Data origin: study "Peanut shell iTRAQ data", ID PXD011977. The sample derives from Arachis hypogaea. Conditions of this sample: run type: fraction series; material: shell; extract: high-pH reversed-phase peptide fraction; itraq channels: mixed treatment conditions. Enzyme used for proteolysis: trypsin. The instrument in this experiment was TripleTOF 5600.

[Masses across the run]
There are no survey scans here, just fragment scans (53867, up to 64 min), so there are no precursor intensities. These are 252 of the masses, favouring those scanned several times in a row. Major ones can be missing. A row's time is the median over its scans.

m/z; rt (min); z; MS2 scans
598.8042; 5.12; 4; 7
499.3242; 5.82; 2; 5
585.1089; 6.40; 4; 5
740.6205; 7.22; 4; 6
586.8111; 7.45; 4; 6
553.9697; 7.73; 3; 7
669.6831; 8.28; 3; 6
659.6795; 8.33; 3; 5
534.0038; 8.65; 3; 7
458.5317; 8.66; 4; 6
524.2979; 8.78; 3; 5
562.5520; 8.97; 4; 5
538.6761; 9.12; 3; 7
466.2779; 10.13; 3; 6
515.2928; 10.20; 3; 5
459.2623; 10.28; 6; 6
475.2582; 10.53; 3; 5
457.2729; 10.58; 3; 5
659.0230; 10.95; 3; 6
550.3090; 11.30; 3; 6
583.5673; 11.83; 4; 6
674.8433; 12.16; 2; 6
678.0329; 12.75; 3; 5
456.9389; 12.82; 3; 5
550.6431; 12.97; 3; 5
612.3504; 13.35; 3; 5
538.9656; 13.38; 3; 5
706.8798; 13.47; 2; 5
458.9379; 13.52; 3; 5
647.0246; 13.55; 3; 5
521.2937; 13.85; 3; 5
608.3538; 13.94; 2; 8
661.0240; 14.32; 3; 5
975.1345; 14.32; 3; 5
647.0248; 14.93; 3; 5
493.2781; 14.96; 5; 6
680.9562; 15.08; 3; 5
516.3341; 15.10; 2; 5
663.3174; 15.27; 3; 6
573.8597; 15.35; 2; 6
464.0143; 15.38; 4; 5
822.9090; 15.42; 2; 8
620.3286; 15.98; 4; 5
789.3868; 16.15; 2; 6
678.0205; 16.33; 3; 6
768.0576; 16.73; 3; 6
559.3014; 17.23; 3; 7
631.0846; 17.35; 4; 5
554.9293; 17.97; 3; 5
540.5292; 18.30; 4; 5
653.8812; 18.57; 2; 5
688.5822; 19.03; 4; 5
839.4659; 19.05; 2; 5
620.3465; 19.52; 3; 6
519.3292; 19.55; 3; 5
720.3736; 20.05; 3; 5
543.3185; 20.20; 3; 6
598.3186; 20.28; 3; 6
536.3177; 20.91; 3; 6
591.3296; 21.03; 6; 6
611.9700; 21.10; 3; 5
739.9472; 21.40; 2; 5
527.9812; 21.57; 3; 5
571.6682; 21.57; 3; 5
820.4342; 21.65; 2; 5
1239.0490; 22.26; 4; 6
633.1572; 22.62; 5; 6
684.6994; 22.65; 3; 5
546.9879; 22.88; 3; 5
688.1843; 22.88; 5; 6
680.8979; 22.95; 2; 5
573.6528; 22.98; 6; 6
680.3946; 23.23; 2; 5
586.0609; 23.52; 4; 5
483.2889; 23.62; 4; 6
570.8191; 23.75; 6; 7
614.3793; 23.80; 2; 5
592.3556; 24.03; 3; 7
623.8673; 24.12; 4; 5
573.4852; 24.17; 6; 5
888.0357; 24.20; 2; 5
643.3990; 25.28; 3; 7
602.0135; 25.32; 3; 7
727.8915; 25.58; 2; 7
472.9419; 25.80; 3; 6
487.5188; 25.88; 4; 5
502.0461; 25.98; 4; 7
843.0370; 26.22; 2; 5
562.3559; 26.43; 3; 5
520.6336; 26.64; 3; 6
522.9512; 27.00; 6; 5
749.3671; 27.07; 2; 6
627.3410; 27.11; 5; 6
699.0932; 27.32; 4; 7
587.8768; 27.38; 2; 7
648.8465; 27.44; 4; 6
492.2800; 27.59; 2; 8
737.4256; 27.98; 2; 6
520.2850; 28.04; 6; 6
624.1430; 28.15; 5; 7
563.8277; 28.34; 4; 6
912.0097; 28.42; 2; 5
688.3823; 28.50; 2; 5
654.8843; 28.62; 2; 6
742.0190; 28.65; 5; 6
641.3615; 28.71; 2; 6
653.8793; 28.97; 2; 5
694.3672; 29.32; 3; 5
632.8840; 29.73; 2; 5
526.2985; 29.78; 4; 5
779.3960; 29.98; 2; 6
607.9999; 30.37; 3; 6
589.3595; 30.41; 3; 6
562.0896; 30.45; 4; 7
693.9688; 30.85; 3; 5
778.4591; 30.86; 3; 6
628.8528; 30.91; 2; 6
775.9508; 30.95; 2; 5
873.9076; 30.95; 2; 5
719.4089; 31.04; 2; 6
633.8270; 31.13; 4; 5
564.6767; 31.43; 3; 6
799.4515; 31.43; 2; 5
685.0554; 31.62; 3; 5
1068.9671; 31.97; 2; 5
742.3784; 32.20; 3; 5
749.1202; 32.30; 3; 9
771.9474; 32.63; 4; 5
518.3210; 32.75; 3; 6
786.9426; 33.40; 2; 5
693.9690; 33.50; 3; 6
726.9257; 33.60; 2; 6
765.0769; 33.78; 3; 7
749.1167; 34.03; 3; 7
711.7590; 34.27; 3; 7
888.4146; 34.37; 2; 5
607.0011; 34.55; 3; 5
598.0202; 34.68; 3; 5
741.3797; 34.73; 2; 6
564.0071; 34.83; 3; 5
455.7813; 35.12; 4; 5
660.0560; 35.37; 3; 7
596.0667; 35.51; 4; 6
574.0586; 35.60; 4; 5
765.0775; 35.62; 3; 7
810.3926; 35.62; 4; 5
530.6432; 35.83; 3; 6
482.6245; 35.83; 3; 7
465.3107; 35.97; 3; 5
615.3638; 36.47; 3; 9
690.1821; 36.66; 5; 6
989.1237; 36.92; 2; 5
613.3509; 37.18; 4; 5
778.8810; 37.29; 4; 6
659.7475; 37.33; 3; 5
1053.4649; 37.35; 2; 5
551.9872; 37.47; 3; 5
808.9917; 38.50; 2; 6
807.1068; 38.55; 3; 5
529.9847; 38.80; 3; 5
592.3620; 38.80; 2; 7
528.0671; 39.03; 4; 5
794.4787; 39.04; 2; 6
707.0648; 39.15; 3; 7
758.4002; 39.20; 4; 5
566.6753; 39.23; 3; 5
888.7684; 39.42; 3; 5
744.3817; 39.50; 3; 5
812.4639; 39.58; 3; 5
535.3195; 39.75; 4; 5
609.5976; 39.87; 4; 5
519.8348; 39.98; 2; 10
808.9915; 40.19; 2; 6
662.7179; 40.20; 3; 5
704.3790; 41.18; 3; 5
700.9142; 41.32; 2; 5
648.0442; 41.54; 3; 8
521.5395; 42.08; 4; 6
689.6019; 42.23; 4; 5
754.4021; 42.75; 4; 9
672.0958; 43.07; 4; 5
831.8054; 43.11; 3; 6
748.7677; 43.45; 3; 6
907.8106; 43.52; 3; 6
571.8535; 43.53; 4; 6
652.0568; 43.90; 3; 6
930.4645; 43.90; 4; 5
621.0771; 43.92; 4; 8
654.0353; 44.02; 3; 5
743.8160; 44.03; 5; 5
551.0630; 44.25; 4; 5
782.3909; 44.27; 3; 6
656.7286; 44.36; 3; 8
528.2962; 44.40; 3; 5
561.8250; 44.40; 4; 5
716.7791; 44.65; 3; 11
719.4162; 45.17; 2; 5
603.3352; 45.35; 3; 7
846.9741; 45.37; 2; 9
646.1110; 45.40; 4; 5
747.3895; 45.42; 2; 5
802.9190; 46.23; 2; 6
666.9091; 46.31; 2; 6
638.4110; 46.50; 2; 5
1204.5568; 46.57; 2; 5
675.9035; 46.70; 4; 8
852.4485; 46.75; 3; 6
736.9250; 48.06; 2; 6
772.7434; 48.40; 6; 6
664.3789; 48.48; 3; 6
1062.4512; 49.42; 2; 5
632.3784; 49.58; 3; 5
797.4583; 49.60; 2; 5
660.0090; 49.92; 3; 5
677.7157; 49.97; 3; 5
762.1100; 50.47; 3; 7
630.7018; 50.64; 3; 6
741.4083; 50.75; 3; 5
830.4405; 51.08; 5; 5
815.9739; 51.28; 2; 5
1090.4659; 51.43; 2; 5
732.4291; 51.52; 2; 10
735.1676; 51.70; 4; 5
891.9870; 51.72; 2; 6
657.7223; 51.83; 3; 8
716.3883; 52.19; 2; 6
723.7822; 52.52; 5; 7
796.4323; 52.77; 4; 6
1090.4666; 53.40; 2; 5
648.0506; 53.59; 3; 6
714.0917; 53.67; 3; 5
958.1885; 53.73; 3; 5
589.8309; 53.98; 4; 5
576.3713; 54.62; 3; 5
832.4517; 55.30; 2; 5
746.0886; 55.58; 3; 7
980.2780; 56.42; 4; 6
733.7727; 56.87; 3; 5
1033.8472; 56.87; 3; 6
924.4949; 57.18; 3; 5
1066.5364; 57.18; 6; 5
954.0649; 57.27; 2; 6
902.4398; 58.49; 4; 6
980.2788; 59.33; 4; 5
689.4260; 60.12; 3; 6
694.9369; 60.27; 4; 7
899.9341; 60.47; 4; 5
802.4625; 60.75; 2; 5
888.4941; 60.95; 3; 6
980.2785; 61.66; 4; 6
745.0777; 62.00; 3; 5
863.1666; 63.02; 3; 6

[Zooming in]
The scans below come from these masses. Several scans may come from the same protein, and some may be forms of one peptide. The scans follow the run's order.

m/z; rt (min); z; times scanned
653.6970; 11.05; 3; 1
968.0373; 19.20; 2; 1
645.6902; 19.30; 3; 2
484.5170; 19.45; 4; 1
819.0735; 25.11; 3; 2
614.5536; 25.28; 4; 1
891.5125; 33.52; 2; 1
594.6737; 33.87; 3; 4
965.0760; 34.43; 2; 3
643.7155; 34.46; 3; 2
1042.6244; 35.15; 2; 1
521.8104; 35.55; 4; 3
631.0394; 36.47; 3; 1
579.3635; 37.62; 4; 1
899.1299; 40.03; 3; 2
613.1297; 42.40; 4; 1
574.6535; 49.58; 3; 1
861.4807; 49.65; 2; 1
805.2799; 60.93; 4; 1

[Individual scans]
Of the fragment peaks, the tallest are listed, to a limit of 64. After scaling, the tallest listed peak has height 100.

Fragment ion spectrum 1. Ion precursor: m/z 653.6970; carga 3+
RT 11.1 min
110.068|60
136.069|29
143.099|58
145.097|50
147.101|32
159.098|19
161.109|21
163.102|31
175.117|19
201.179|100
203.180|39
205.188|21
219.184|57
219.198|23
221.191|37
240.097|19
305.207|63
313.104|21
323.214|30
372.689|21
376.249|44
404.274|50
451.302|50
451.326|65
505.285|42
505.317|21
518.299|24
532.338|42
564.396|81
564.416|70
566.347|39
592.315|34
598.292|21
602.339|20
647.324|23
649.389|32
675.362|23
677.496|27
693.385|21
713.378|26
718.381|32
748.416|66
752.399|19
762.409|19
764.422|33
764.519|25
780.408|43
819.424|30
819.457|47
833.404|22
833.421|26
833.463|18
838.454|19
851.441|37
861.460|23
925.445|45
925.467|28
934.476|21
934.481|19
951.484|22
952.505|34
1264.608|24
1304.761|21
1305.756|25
Ranking:
1) (+304.21)-AESTSATNESILK(+304.21) [0.99]
From: Pyruvate kinase (Ahy_A02g005572, A0A445E7K7)
Matched peaks: 376.249 b1+ | 451.326 y1+ | 505.285 b2+ | 564.396 y2+ | 592.315 b3+ | 675.362 b4-H2O+ | 677.496 y3+ | 693.385 b4+ | 764.519 y4+ | 780.408 b5+ | 833.421 b6-H2O+ | 851.441 b6+ | 934.476 b7-H2O+ | 952.505 b7+ | 1264.608 b10-H2O+

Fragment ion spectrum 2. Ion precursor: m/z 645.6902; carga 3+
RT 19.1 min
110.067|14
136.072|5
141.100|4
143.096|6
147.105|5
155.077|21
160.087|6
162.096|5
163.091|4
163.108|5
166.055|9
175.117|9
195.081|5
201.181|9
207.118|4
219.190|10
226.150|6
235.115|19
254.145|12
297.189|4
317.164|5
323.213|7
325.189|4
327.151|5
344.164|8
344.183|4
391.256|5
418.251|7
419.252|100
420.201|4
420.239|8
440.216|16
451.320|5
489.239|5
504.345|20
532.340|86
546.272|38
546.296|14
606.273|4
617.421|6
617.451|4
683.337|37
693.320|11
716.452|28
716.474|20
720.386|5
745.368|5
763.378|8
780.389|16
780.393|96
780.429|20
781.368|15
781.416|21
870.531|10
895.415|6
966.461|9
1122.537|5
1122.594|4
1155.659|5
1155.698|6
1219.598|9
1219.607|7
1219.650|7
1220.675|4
Ranking:
1) (+304.21)-NILAPGVADPHGQWR [0.99]
From: Pectin acetylesterase (Ahy_A01g003776, A0A445ETU5)
Matched peaks: 175.117 y1+ | 391.256 a1+ | 419.252 b1+ | 420.201 int. PHGQ | 440.216 int. PGVAD | 504.345 a2+ | 532.340 b2+ | 546.272 y4+ | 606.273 int. PHGQW | 617.421 a3+ | 683.337 y5+ | 716.452 b4+ | 763.378 y6-NH3+ | 780.389 y6+ | 870.531 b6+ | 895.415 y7+ | 966.461 y8+ | 1122.537 y10+ | 1155.659 b9+ | 1219.598 y11+

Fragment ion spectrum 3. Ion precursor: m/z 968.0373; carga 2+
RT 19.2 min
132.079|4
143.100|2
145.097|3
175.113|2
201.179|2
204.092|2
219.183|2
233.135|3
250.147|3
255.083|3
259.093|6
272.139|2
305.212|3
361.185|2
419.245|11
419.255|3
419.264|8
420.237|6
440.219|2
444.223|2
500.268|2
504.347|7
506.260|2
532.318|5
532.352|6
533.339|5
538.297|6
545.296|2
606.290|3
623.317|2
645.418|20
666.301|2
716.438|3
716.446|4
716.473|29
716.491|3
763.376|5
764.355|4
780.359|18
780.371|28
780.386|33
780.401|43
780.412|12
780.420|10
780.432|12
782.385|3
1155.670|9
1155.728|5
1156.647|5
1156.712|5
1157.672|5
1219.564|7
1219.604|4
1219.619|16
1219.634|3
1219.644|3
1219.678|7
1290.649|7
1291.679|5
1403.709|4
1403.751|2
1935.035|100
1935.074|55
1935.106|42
The same neutral mass as scan 2, in a different charge state and at about the same time. Shared peaks include scan 2's b1+, b9+, y6+ and y11+.
Ranking:
1) (+304.21)-NILAPGVADPHGQWR [0.90]
From: Pectin acetylesterase (Ahy_A01g003776, A0A445ETU5)
Matched peaks: 305.212 tag ion | 419.255 b1+ | 504.347 a2+ | 645.418 b3+ | 666.301 y5-NH3+ | 716.473 b4+ | 763.376 y6-NH3+ | 780.386 y6+ | 1155.670 b9+ | 1219.604 y11+ | 1290.649 y12+ | 1403.709 y13+

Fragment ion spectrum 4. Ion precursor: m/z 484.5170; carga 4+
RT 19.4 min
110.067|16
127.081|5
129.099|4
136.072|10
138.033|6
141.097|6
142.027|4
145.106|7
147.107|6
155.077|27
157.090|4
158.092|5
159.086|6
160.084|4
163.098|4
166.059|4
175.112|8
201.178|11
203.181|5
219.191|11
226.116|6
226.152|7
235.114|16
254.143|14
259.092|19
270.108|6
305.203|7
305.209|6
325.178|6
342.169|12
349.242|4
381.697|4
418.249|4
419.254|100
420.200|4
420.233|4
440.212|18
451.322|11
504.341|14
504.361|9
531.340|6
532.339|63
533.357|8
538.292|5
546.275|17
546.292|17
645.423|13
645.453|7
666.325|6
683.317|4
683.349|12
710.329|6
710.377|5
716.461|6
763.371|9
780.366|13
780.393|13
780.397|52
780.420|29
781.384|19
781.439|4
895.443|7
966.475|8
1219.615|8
The same neutral mass as scan 2, in a different charge state and at about the same time. Shared peaks include scan 2's b1+, b2+, b4+, y4+, y5+, y6+ and y11+.
Ranking:
1) (+304.21)-NILAPGVADPHGQWR [0.99]
From: Pectin acetylesterase (Ahy_A01g003776, A0A445ETU5)
Matched peaks: 158.092 y1-NH3+ | 226.116 int. APG | 342.169 y5++ | 419.254 b1+ | 420.200 int. PHGQ | 440.212 int. PGVAD | 504.341 a2+ | 532.339 b2+ | 546.275 y4+ | 645.423 b3+ | 683.349 y5+ | 716.461 b4+ | 763.371 y6-NH3+ | 780.393 y6+ | 1219.615 y11+

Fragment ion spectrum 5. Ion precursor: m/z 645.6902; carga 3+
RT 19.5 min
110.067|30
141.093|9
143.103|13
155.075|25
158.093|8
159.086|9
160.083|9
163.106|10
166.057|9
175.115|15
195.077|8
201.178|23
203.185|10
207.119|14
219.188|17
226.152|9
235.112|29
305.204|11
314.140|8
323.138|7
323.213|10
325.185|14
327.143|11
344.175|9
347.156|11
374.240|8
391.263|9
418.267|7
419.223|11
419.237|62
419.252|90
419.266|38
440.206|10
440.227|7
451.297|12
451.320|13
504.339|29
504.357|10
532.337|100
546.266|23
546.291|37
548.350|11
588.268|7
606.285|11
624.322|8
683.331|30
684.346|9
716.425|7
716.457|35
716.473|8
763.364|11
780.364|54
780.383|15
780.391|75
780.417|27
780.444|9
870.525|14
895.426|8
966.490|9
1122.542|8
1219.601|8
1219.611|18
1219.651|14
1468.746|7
The same precursor as scan 2 and at about the same time. The peaks in common include that scan's b6+, y1+, y4+, y5+, y6+, y7+, y10+ and y11+.
Ranking:
1) (+304.21)-NILAPGVADPHGQWR [0.99]
From: Pectin acetylesterase (Ahy_A01g003776, A0A445ETU5)
Matched peaks: 158.093 y1-NH3+ | 175.115 y1+ | 325.185 int. APGV | 344.175 y2-NH3+ | 391.263 a1+ | 419.252 b1+ | 504.339 a2+ | 532.337 b2+ | 546.266 y4+ | 683.331 y5+ | 716.457 b4+ | 763.364 y6-NH3+ | 780.391 y6+ | 870.525 b6+ | 895.426 y7+ | 1122.542 y10+ | 1219.601 y11+

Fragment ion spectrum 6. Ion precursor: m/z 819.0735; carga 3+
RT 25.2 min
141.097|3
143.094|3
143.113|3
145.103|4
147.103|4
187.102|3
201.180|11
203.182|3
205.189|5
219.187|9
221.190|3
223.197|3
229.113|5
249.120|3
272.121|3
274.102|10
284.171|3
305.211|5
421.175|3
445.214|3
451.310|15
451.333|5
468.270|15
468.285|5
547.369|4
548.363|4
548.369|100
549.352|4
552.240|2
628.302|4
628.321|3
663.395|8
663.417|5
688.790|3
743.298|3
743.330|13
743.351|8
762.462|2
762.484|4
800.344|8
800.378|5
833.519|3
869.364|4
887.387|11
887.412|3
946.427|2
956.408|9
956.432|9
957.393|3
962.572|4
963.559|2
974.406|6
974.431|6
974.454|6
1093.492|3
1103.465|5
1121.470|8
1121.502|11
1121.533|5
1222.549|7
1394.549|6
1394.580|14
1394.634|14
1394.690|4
Ranking:
1) (+304.21)-YC(+57.02)DGSSFTGDVEAVDPK(+304.21) [0.99]
From: Pectin acetylesterase (Ahy_A01g003776, A0A445ETU5)
Matched peaks: 272.121 int. GDV | 274.102 int. TGD | 305.211 tag ion | 451.310 y1+ | 468.270 b1+ | 548.369 y2+ | 628.302 b2+ | 663.395 y3+ | 743.330 b3+ | 762.462 y4+ | 800.344 b4+ | 833.519 y5+ | 869.364 b5-H2O+ | 887.387 b5+ | 956.408 b6-H2O+ | 974.431 b6+ | 1093.492 a7+ | 1103.465 b7-H2O+ | 1121.502 b7+ | 1222.549 b8+ | 1394.580 b10+

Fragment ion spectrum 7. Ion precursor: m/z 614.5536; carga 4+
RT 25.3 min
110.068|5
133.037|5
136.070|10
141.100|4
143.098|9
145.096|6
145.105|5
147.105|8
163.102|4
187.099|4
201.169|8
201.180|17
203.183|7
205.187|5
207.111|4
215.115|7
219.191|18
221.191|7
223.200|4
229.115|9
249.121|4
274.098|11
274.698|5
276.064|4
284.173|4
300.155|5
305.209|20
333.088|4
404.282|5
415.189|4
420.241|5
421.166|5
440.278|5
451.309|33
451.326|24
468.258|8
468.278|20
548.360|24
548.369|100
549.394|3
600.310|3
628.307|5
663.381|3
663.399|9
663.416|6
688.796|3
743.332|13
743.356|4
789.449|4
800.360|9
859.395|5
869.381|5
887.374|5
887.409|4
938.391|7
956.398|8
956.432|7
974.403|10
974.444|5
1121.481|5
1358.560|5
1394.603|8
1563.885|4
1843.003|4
The same neutral mass as scan 6, in a different charge state and at about the same time. The peaks in common include that scan's b2+, b3+, b4+, b5+, b7+, b10+, y2+ and y3+.
Ranking:
1) (+304.21)-YC(+57.02)DGSSFTGDVEAVDPK(+304.21) [0.99]
From: Pectin acetylesterase (Ahy_A01g003776, A0A445ETU5)
Matched peaks: 300.155 int. VEA | 333.088 int. C(+57.02)DG | 440.278 a1+ | 451.326 y1+ | 468.278 b1+ | 548.369 y2+ | 600.310 a2+ | 628.307 b2+ | 663.399 y3+ | 743.332 b3+ | 800.360 b4+ | 859.395 a5+ | 869.381 b5-H2O+ | 887.374 b5+ | 956.398 b6-H2O+ | 974.403 b6+ | 1121.481 b7+ | 1394.603 b10+

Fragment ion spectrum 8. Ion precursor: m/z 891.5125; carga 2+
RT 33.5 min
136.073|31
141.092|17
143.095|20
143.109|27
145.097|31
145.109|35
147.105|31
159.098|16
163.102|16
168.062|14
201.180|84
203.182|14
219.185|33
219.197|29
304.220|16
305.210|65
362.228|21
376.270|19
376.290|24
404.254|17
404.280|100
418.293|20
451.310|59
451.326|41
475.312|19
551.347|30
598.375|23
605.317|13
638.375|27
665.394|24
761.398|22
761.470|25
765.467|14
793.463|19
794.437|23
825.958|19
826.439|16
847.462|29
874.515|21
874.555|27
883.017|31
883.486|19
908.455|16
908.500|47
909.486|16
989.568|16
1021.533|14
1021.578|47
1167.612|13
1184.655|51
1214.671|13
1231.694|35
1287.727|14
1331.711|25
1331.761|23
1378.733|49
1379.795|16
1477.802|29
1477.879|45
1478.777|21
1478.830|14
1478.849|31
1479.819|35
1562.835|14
Ranking:
1) (+304.21)-VFNQDLYFK(+304.21) [0.99]
From: Pyruvate kinase (Ahy_A02g005572, A0A445E7K7)
Matched peaks: 136.073 Y immonium | 376.290 a1+ | 404.280 b1+ | 451.310 y1+ | 551.347 b2+ | 598.375 y2+ | 665.394 b3+ | 793.463 b4+ | 989.568 y5+ | 1021.578 b6+ | 1167.612 b7-NH3+ | 1331.711 b8+ | 1378.733 y8+

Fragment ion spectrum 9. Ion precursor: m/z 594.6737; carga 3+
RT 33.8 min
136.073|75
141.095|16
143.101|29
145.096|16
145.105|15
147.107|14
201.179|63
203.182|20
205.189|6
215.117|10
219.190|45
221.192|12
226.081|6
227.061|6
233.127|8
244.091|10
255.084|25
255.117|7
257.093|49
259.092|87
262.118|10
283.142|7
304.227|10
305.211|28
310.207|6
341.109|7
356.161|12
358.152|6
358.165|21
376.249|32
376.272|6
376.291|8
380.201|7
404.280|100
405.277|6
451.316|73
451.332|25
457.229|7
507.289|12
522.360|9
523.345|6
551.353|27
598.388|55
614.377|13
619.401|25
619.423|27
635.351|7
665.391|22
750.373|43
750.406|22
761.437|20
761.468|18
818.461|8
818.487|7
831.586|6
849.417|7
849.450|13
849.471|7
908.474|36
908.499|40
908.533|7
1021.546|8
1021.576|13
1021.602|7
The same neutral mass as scan 8, in a different charge state and at about the same time. Recurring here: that scan's b1+, b2+, b3+, b6+, y1+ and y2+.
Ranking:
1) (+304.21)-VFNQDLYFK(+304.21) [0.99]
From: Pyruvate kinase (Ahy_A02g005572, A0A445E7K7)
Matched peaks: 136.073 Y immonium | 305.211 tag ion | 376.291 a1+ | 404.280 b1+ | 451.316 y1+ | 523.345 a2+ | 551.353 b2+ | 598.388 y2+ | 665.391 b3+ | 761.437 y3+ | 908.474 b5+ | 1021.576 b6+

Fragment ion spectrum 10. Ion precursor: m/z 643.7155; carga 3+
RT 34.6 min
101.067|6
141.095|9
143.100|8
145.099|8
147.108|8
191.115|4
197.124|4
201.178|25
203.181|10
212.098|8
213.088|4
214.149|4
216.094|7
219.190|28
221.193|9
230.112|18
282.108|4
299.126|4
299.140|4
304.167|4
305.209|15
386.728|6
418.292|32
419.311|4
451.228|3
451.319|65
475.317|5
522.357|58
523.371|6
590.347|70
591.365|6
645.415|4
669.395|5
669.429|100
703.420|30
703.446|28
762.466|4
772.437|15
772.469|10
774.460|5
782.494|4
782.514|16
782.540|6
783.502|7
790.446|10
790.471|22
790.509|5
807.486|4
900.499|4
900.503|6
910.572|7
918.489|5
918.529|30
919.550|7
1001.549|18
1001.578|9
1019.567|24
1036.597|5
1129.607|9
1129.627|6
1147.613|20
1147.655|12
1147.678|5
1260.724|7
Ranking:
1) (+304.21)-LGDLSQTQIFAK(+304.21) [0.99]
From: Pyruvate kinase (Ahy_A02g005572, A0A445E7K7)
Matched peaks: 418.292 b1+ | 451.319 y1+ | 475.317 b2+ | 522.357 y2+ | 590.347 b3+ | 669.429 y3+ | 703.420 b4+ | 762.466 a5+ | 772.437 b5-H2O+ | 782.514 y4+ | 790.471 b5+ | 900.503 b6-H2O+ | 910.572 y5+ | 918.529 b6+ | 1001.549 b7-H2O+ | 1019.567 b7+ | 1129.607 b8-H2O+ | 1147.613 b8+ | 1260.724 b9+

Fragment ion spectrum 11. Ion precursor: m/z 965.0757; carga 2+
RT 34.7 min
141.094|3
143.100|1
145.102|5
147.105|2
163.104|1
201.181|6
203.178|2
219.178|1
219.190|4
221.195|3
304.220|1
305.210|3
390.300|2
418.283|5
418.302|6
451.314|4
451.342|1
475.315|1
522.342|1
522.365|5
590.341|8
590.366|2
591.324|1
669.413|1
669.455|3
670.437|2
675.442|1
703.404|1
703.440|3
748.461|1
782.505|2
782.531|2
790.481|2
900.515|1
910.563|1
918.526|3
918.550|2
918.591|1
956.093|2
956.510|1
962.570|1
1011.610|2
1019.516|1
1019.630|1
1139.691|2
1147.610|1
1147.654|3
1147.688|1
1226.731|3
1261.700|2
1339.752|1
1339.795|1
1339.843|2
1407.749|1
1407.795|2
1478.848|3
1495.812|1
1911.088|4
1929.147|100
Same neutral mass as scan 10, in a different charge state and at about the same time. The peaks in common include scan 10's b3+, b6+, b8+, y1+, y2+, y3+, y4+ and y5+.
Ranking:
1) (+304.21)-LGDLSQTQIFAK(+304.21) [0.99]
From: Pyruvate kinase (Ahy_A02g005572, A0A445E7K7)
Matched peaks: 305.210 tag ion | 390.300 a1+ | 418.302 b1+ | 451.314 y1+ | 475.315 b2+ | 522.365 y2+ | 590.341 b3+ | 669.413 y3+ | 703.440 b4+ | 782.505 y4+ | 900.515 b6-H2O+ | 910.563 y5+ | 918.526 b6+ | 1011.610 y6+ | 1139.691 y7+ | 1147.610 b8+ | 1339.795 y9+ | 1407.795 b10+

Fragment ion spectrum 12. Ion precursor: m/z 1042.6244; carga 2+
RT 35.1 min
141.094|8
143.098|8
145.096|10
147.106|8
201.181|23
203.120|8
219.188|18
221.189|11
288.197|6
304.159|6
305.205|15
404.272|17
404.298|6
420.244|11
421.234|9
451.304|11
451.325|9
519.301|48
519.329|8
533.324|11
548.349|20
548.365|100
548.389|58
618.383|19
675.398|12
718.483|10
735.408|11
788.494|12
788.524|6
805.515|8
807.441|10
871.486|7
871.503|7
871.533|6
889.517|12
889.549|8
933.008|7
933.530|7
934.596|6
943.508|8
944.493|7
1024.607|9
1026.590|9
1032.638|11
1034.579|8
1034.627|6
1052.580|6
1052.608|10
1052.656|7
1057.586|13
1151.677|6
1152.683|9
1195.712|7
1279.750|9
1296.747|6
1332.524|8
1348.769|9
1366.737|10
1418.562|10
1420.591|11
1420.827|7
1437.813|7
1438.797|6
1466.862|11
Ranking:
1) (+304.21)-VDVGLTYVQSAVPK(+304.21) [0.99]
From: Pectin acetylesterase (Ahy_A01g003776, A0A445ETU5)
Matched peaks: 451.325 y1+ | 519.301 b2+ | 548.365 y2+ | 618.383 b3+ | 675.398 b4+ | 718.483 y4+ | 788.494 b5+ | 805.515 y5+ | 871.533 b6-H2O+ | 889.517 b6+ | 1024.607 a7+ | 1032.638 y7+ | 1034.579 b7-H2O+ | 1052.580 b7+ | 1151.677 b8+ | 1195.712 y8+ | 1279.750 b9+ | 1296.747 y9+ | 1348.769 b10-H2O+ | 1366.737 b10+ | 1437.813 b11+ | 1466.862 y11+

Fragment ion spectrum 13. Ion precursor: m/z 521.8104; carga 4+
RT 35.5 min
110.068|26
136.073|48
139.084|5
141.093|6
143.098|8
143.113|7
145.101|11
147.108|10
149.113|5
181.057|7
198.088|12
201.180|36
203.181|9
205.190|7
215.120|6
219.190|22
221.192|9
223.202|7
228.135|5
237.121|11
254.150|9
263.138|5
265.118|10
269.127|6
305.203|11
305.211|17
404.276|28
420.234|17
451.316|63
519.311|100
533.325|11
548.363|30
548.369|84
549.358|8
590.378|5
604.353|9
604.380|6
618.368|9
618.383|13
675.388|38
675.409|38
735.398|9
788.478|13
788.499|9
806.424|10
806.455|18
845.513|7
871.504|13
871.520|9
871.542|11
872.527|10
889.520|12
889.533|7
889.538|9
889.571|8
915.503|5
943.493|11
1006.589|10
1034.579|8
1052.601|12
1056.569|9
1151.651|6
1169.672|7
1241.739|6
Same neutral mass as scan 12, at another charge and at about the same time. Shared peaks include that scan's b2+, b3+, b4+, b5+, b6+, b7+, y1+ and y2+.
Ranking:
1) (+304.21)-VDVGLTYVQSAVPK(+304.21) [0.99]
From: Pectin acetylesterase (Ahy_A01g003776, A0A445ETU5)
Matched peaks: 305.211 tag ion | 404.276 b1+ | 451.316 y1+ | 519.311 b2+ | 548.369 y2+ | 590.378 a3+ | 618.383 b3+ | 675.388 b4+ | 788.478 b5+ | 871.520 b6-H2O+ | 872.527 b6-H2O+ M+1 | 889.533 b6+ | 1034.579 b7-H2O+ | 1052.601 b7+ | 1151.651 b8+

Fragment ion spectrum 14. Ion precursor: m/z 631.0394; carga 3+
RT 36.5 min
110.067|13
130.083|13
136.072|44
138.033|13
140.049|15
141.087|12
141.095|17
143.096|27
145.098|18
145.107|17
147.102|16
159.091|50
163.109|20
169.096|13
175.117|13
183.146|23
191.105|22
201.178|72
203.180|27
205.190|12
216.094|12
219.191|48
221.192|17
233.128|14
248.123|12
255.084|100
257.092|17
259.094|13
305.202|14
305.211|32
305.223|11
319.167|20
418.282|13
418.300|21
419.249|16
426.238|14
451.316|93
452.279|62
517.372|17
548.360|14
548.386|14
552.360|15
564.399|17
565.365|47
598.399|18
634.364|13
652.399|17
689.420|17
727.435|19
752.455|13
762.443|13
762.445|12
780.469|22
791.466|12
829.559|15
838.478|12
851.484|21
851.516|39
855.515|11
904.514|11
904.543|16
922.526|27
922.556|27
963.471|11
Ranking:
1) (+304.21)-FISQAAIQEFK(+304.21) picked at isotope +1 [0.95]
From: rRNA biogenesis protein RRP5 (Ahy_A02g005866, A0A445E834)
Matched peaks: 305.211 tag ion | 419.249 y4-H2O++ | 451.316 y1+ | 452.279 b1+ | 565.365 b2+ | 652.399 b3+ | 727.435 y3+ | 752.455 a4+ | 762.445 b4-H2O+ | 780.469 b4+ | 838.478 y4-NH3+ | 851.484 b5+ | 904.514 b6-H2O+ | 922.526 b6+

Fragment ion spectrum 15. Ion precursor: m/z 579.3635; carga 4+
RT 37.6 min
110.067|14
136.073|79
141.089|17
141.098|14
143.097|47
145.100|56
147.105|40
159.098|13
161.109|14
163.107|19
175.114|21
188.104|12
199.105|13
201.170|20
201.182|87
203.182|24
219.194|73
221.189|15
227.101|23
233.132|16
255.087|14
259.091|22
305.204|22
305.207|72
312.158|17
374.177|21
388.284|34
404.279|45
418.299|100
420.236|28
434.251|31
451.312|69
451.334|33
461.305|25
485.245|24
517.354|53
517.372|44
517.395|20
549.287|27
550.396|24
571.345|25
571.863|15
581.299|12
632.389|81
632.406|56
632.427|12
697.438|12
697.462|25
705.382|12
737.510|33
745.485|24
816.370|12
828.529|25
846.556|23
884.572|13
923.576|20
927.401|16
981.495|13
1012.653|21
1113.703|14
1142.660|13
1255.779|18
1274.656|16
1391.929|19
Ranking:
1) (+304.21)-LVDLTLK(+304.21)PEFVK(+304.21) [0.90]
From: rRNA biogenesis protein RRP5 (Ahy_A02g005866, A0A445E834)
Matched peaks: 374.177 int. PEF | 418.299 b1+ | 451.312 y1+ | 517.372 b2+ | 550.396 y2+ | 632.389 b3+ | 697.462 y3+ | 745.485 b4+ | 828.529 b5-H2O+ | 923.576 b11-H2O++ | 1391.929 b7+

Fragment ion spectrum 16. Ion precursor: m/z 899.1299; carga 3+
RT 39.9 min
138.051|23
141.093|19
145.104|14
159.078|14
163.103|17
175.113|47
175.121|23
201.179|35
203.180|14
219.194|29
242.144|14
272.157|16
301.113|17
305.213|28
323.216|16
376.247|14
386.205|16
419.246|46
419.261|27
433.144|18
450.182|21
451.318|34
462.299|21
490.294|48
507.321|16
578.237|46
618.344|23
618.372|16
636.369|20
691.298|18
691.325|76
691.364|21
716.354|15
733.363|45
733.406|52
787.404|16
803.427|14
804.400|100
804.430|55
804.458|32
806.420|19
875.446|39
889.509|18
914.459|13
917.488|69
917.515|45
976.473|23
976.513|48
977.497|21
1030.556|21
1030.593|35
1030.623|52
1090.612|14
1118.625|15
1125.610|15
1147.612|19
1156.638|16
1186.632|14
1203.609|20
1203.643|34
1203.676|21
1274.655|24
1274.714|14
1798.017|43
Ranking:
1) (+304.21)-NAQN(+0.98)AILSGC(+57.02)SAGGLTAILQC(+57.02)DR [0.98]
From: Pectin acetylesterase (Ahy_A01g003776, A0A445ETU5)
Matched peaks: 175.121 y1+ | 305.213 tag ion | 419.261 b1+ | 433.144 y3-NH3+ | 450.182 y3+ | 462.299 a2+ | 490.294 b2+ | 578.237 y4+ | 618.344 b3+ | 691.325 y5+ | 716.354 b4-NH3+ | 787.404 b5-NH3+ | 804.400 y6+ | 804.430 b5+ | 875.446 y7+ | 889.509 a6+ | 917.488 b6+ | 976.473 y8+ | 1030.593 b7+ | 1156.638 b9-H2O+ | 1203.609 y11+ | 1274.655 y12+

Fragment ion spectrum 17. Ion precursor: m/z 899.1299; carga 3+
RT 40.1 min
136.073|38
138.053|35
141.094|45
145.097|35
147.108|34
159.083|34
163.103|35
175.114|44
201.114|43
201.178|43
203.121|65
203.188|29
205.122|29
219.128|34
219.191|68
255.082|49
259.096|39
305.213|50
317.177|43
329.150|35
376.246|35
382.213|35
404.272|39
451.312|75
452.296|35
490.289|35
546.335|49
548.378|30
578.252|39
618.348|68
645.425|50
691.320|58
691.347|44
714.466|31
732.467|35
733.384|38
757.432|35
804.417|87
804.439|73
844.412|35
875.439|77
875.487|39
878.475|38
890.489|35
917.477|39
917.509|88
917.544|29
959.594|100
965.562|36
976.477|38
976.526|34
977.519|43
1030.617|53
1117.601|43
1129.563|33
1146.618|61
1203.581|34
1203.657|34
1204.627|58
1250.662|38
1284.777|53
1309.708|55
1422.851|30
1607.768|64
Same precursor as scan 16 and at about the same time. Shared peaks include scan 16's b2+, b3+, b5+, b6+, y5+, y7+ and y8+.
Ranking:
1) (+304.21)-NAQN(+0.98)AILSGC(+57.02)SAGGLTAILQC(+57.02)DR [0.90]
From: Pectin acetylesterase (Ahy_A01g003776, A0A445ETU5)
Matched peaks: 305.213 tag ion | 490.289 b2+ | 618.348 b3+ | 691.320 y5+ | 733.384 b4+ | 804.417 b5+ | 875.439 y7+ | 917.509 b6+ | 976.477 y8+ | 1117.601 b8+ | 1129.563 y10-NH3+

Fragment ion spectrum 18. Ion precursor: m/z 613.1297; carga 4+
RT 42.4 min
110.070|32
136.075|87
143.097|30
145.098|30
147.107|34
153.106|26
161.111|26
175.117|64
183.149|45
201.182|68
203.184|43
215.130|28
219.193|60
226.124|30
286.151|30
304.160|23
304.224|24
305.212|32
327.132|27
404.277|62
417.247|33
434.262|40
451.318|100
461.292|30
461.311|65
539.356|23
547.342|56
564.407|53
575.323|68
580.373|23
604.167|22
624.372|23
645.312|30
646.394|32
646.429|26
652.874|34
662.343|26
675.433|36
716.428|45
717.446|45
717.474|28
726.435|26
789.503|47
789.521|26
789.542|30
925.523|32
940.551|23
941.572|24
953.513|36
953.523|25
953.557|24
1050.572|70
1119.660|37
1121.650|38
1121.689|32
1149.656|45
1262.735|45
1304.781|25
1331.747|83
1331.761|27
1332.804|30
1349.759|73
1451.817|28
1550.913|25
Ranking:
1) (+304.21)-YRPTMPVLSVVIPQLK(+304.21) [0.75]
2) (+304.21)-YRPTMPVISVVIPQLK(+304.21) [0.20]
The sequence fits with Ile and with Leu.
From: a variant or close relative of Pyruvate kinase (Ahy_A02g005572, A0A445E7K7)
Matched peaks (best match): 136.075 Y immonium | 305.212 tag ion | 451.318 y1+ | 564.407 y2+ | 575.323 b7++ | 624.372 b2+ | 675.433 y3-NH3+ | 789.521 y4+ | 925.523 a5+ | 953.523 b5+ | 1050.572 b6+ | 1121.650 a7+ | 1149.656 b7+ | 1262.735 b8+ | 1331.747 b9-H2O+ | 1349.759 b9+

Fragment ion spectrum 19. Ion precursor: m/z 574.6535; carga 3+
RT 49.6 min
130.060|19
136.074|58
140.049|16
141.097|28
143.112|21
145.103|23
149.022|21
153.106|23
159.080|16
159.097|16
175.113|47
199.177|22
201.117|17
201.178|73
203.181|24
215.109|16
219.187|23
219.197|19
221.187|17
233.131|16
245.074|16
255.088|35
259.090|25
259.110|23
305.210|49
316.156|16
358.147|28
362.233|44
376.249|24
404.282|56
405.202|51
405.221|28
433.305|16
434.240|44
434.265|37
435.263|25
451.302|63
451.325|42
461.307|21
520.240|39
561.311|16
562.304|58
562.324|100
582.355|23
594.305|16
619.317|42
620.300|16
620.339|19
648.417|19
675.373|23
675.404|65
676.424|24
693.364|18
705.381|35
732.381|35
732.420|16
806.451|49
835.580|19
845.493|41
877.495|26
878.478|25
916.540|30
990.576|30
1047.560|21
Ranking:
1) (+304.21)-EQIMALLVDTER [0.99]
From: AMP-activated protein kinase glycogen-binding domain-containing protein (Ahy_B03g063002, A0A444ZWF1)
Matched peaks: 405.202 y3+ | 434.265 b1+ | 520.240 y4+ | 562.304 b2+ | 619.317 y5+ | 675.404 b3+ | 732.381 y6+ | 806.451 b4+ | 845.493 y7+ | 877.495 b5+ | 990.576 b6+ | 1047.560 y9+

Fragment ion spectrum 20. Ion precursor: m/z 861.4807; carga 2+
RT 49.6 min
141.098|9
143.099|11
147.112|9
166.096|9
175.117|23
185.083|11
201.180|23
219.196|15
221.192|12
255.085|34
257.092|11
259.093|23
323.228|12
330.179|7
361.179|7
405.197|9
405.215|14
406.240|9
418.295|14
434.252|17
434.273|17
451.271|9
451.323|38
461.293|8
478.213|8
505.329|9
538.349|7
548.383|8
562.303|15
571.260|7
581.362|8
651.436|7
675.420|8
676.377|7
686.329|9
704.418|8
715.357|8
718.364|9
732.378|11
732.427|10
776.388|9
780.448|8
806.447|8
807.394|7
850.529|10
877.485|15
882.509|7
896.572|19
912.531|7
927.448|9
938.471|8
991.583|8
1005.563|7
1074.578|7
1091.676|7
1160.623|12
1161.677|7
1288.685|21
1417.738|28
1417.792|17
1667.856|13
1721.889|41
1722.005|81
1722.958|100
The same neutral mass as scan 19, at another charge and at about the same time. Recurring here: that scan's b2+, b4+, b5+ and y6+.
Ranking:
1) (+304.21)-EQIMALLVDTER [0.99]
From: AMP-activated protein kinase glycogen-binding domain-containing protein (Ahy_B03g063002, A0A444ZWF1)
Matched peaks: 175.117 y1+ | 405.215 y3+ | 434.252 b1+ | 562.303 b2+ | 715.357 y6-NH3+ | 732.378 y6+ | 806.447 b4+ | 877.485 b5+ | 1160.623 y10+ | 1288.685 y11+

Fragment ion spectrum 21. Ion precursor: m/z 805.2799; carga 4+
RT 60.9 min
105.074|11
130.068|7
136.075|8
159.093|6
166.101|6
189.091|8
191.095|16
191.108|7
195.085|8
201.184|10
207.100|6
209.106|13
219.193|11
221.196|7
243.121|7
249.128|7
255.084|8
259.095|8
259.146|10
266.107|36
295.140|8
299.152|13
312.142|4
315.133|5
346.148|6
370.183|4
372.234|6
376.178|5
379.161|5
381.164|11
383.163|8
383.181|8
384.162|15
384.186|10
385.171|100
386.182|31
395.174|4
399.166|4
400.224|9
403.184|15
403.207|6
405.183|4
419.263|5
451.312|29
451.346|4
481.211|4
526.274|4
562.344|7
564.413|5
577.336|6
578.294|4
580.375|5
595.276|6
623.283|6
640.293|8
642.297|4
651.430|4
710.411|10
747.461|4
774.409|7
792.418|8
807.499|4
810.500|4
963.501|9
Ranking: no confident match

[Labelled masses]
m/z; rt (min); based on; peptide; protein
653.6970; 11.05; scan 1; (+304.21)-AESTSATNESILK(+304.21); Pyruvate kinase (A0A445E7K7)
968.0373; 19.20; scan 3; (+304.21)-NILAPGVADPHGQWR; Pectin acetylesterase (A0A445ETU5)
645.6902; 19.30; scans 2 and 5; (+304.21)-NILAPGVADPHGQWR; Pectin acetylesterase (A0A445ETU5)
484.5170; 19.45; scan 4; (+304.21)-NILAPGVADPHGQWR; Pectin acetylesterase (A0A445ETU5)
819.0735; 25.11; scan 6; (+304.21)-YC(+57.02)DGSSFTGDVEAVDPK(+304.21); Pectin acetylesterase (A0A445ETU5)
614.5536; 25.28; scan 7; (+304.21)-YC(+57.02)DGSSFTGDVEAVDPK(+304.21); Pectin acetylesterase (A0A445ETU5)
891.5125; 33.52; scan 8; (+304.21)-VFNQDLYFK(+304.21); Pyruvate kinase (A0A445E7K7)
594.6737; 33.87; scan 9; (+304.21)-VFNQDLYFK(+304.21); Pyruvate kinase (A0A445E7K7)
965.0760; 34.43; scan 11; (+304.21)-LGDLSQTQIFAK(+304.21); Pyruvate kinase (A0A445E7K7)
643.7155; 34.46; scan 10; (+304.21)-LGDLSQTQIFAK(+304.21); Pyruvate kinase (A0A445E7K7)
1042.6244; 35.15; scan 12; (+304.21)-VDVGLTYVQSAVPK(+304.21); Pectin acetylesterase (A0A445ETU5)
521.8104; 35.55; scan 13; (+304.21)-VDVGLTYVQSAVPK(+304.21); Pectin acetylesterase (A0A445ETU5)
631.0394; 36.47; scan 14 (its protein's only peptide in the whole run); (+304.21)-FISQAAIQEFK(+304.21) picked at isotope +1; rRNA biogenesis protein RRP5 (A0A445E834) (rests on one peptide)
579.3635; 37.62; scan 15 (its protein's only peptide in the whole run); (+304.21)-LVDLTLK(+304.21)PEFVK(+304.21); rRNA biogenesis protein RRP5 (A0A445E834) (rests on one peptide)
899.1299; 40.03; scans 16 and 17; (+304.21)-NAQN(+0.98)AILSGC(+57.02)SAGGLTAILQC(+57.02)DR; Pectin acetylesterase (A0A445ETU5)
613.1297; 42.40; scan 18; (+304.21)-YRPTMPVLSVVIPQLK(+304.21) (I or L uncertain); a variant or close relative of Pyruvate kinase (A0A445E7K7)
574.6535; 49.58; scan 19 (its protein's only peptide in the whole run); (+304.21)-EQIMALLVDTER; AMP-activated protein kinase glycogen-binding domain-containing protein (A0A444ZWF1) (rests on one peptide)
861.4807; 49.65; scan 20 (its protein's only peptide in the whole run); (+304.21)-EQIMALLVDTER; AMP-activated protein kinase glycogen-binding domain-containing protein (A0A444ZWF1) (rests on one peptide)
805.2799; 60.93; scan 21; unknown; -

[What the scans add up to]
- Scans 1, 8, 9, 10, 11 and 18: 4 peptides of Pyruvate kinase (Ahy_A02g005572, A0A445E7K7) or of its close relatives.
- Scans 2, 3, 4, 5, 6, 7, 12, 13, 16 and 17: 4 peptides of Pectin acetylesterase (Ahy_A01g003776, A0A445ETU5). These scans cover residues 93-106, 191-207, 232-254 and 344-358 of its 466 residues.
- Scans 14 and 15: 2 peptides of rRNA biogenesis protein RRP5 (Ahy_A02g005866, A0A445E834). These scans cover residues 952-963 and 1838-1848 of its 1942 residues.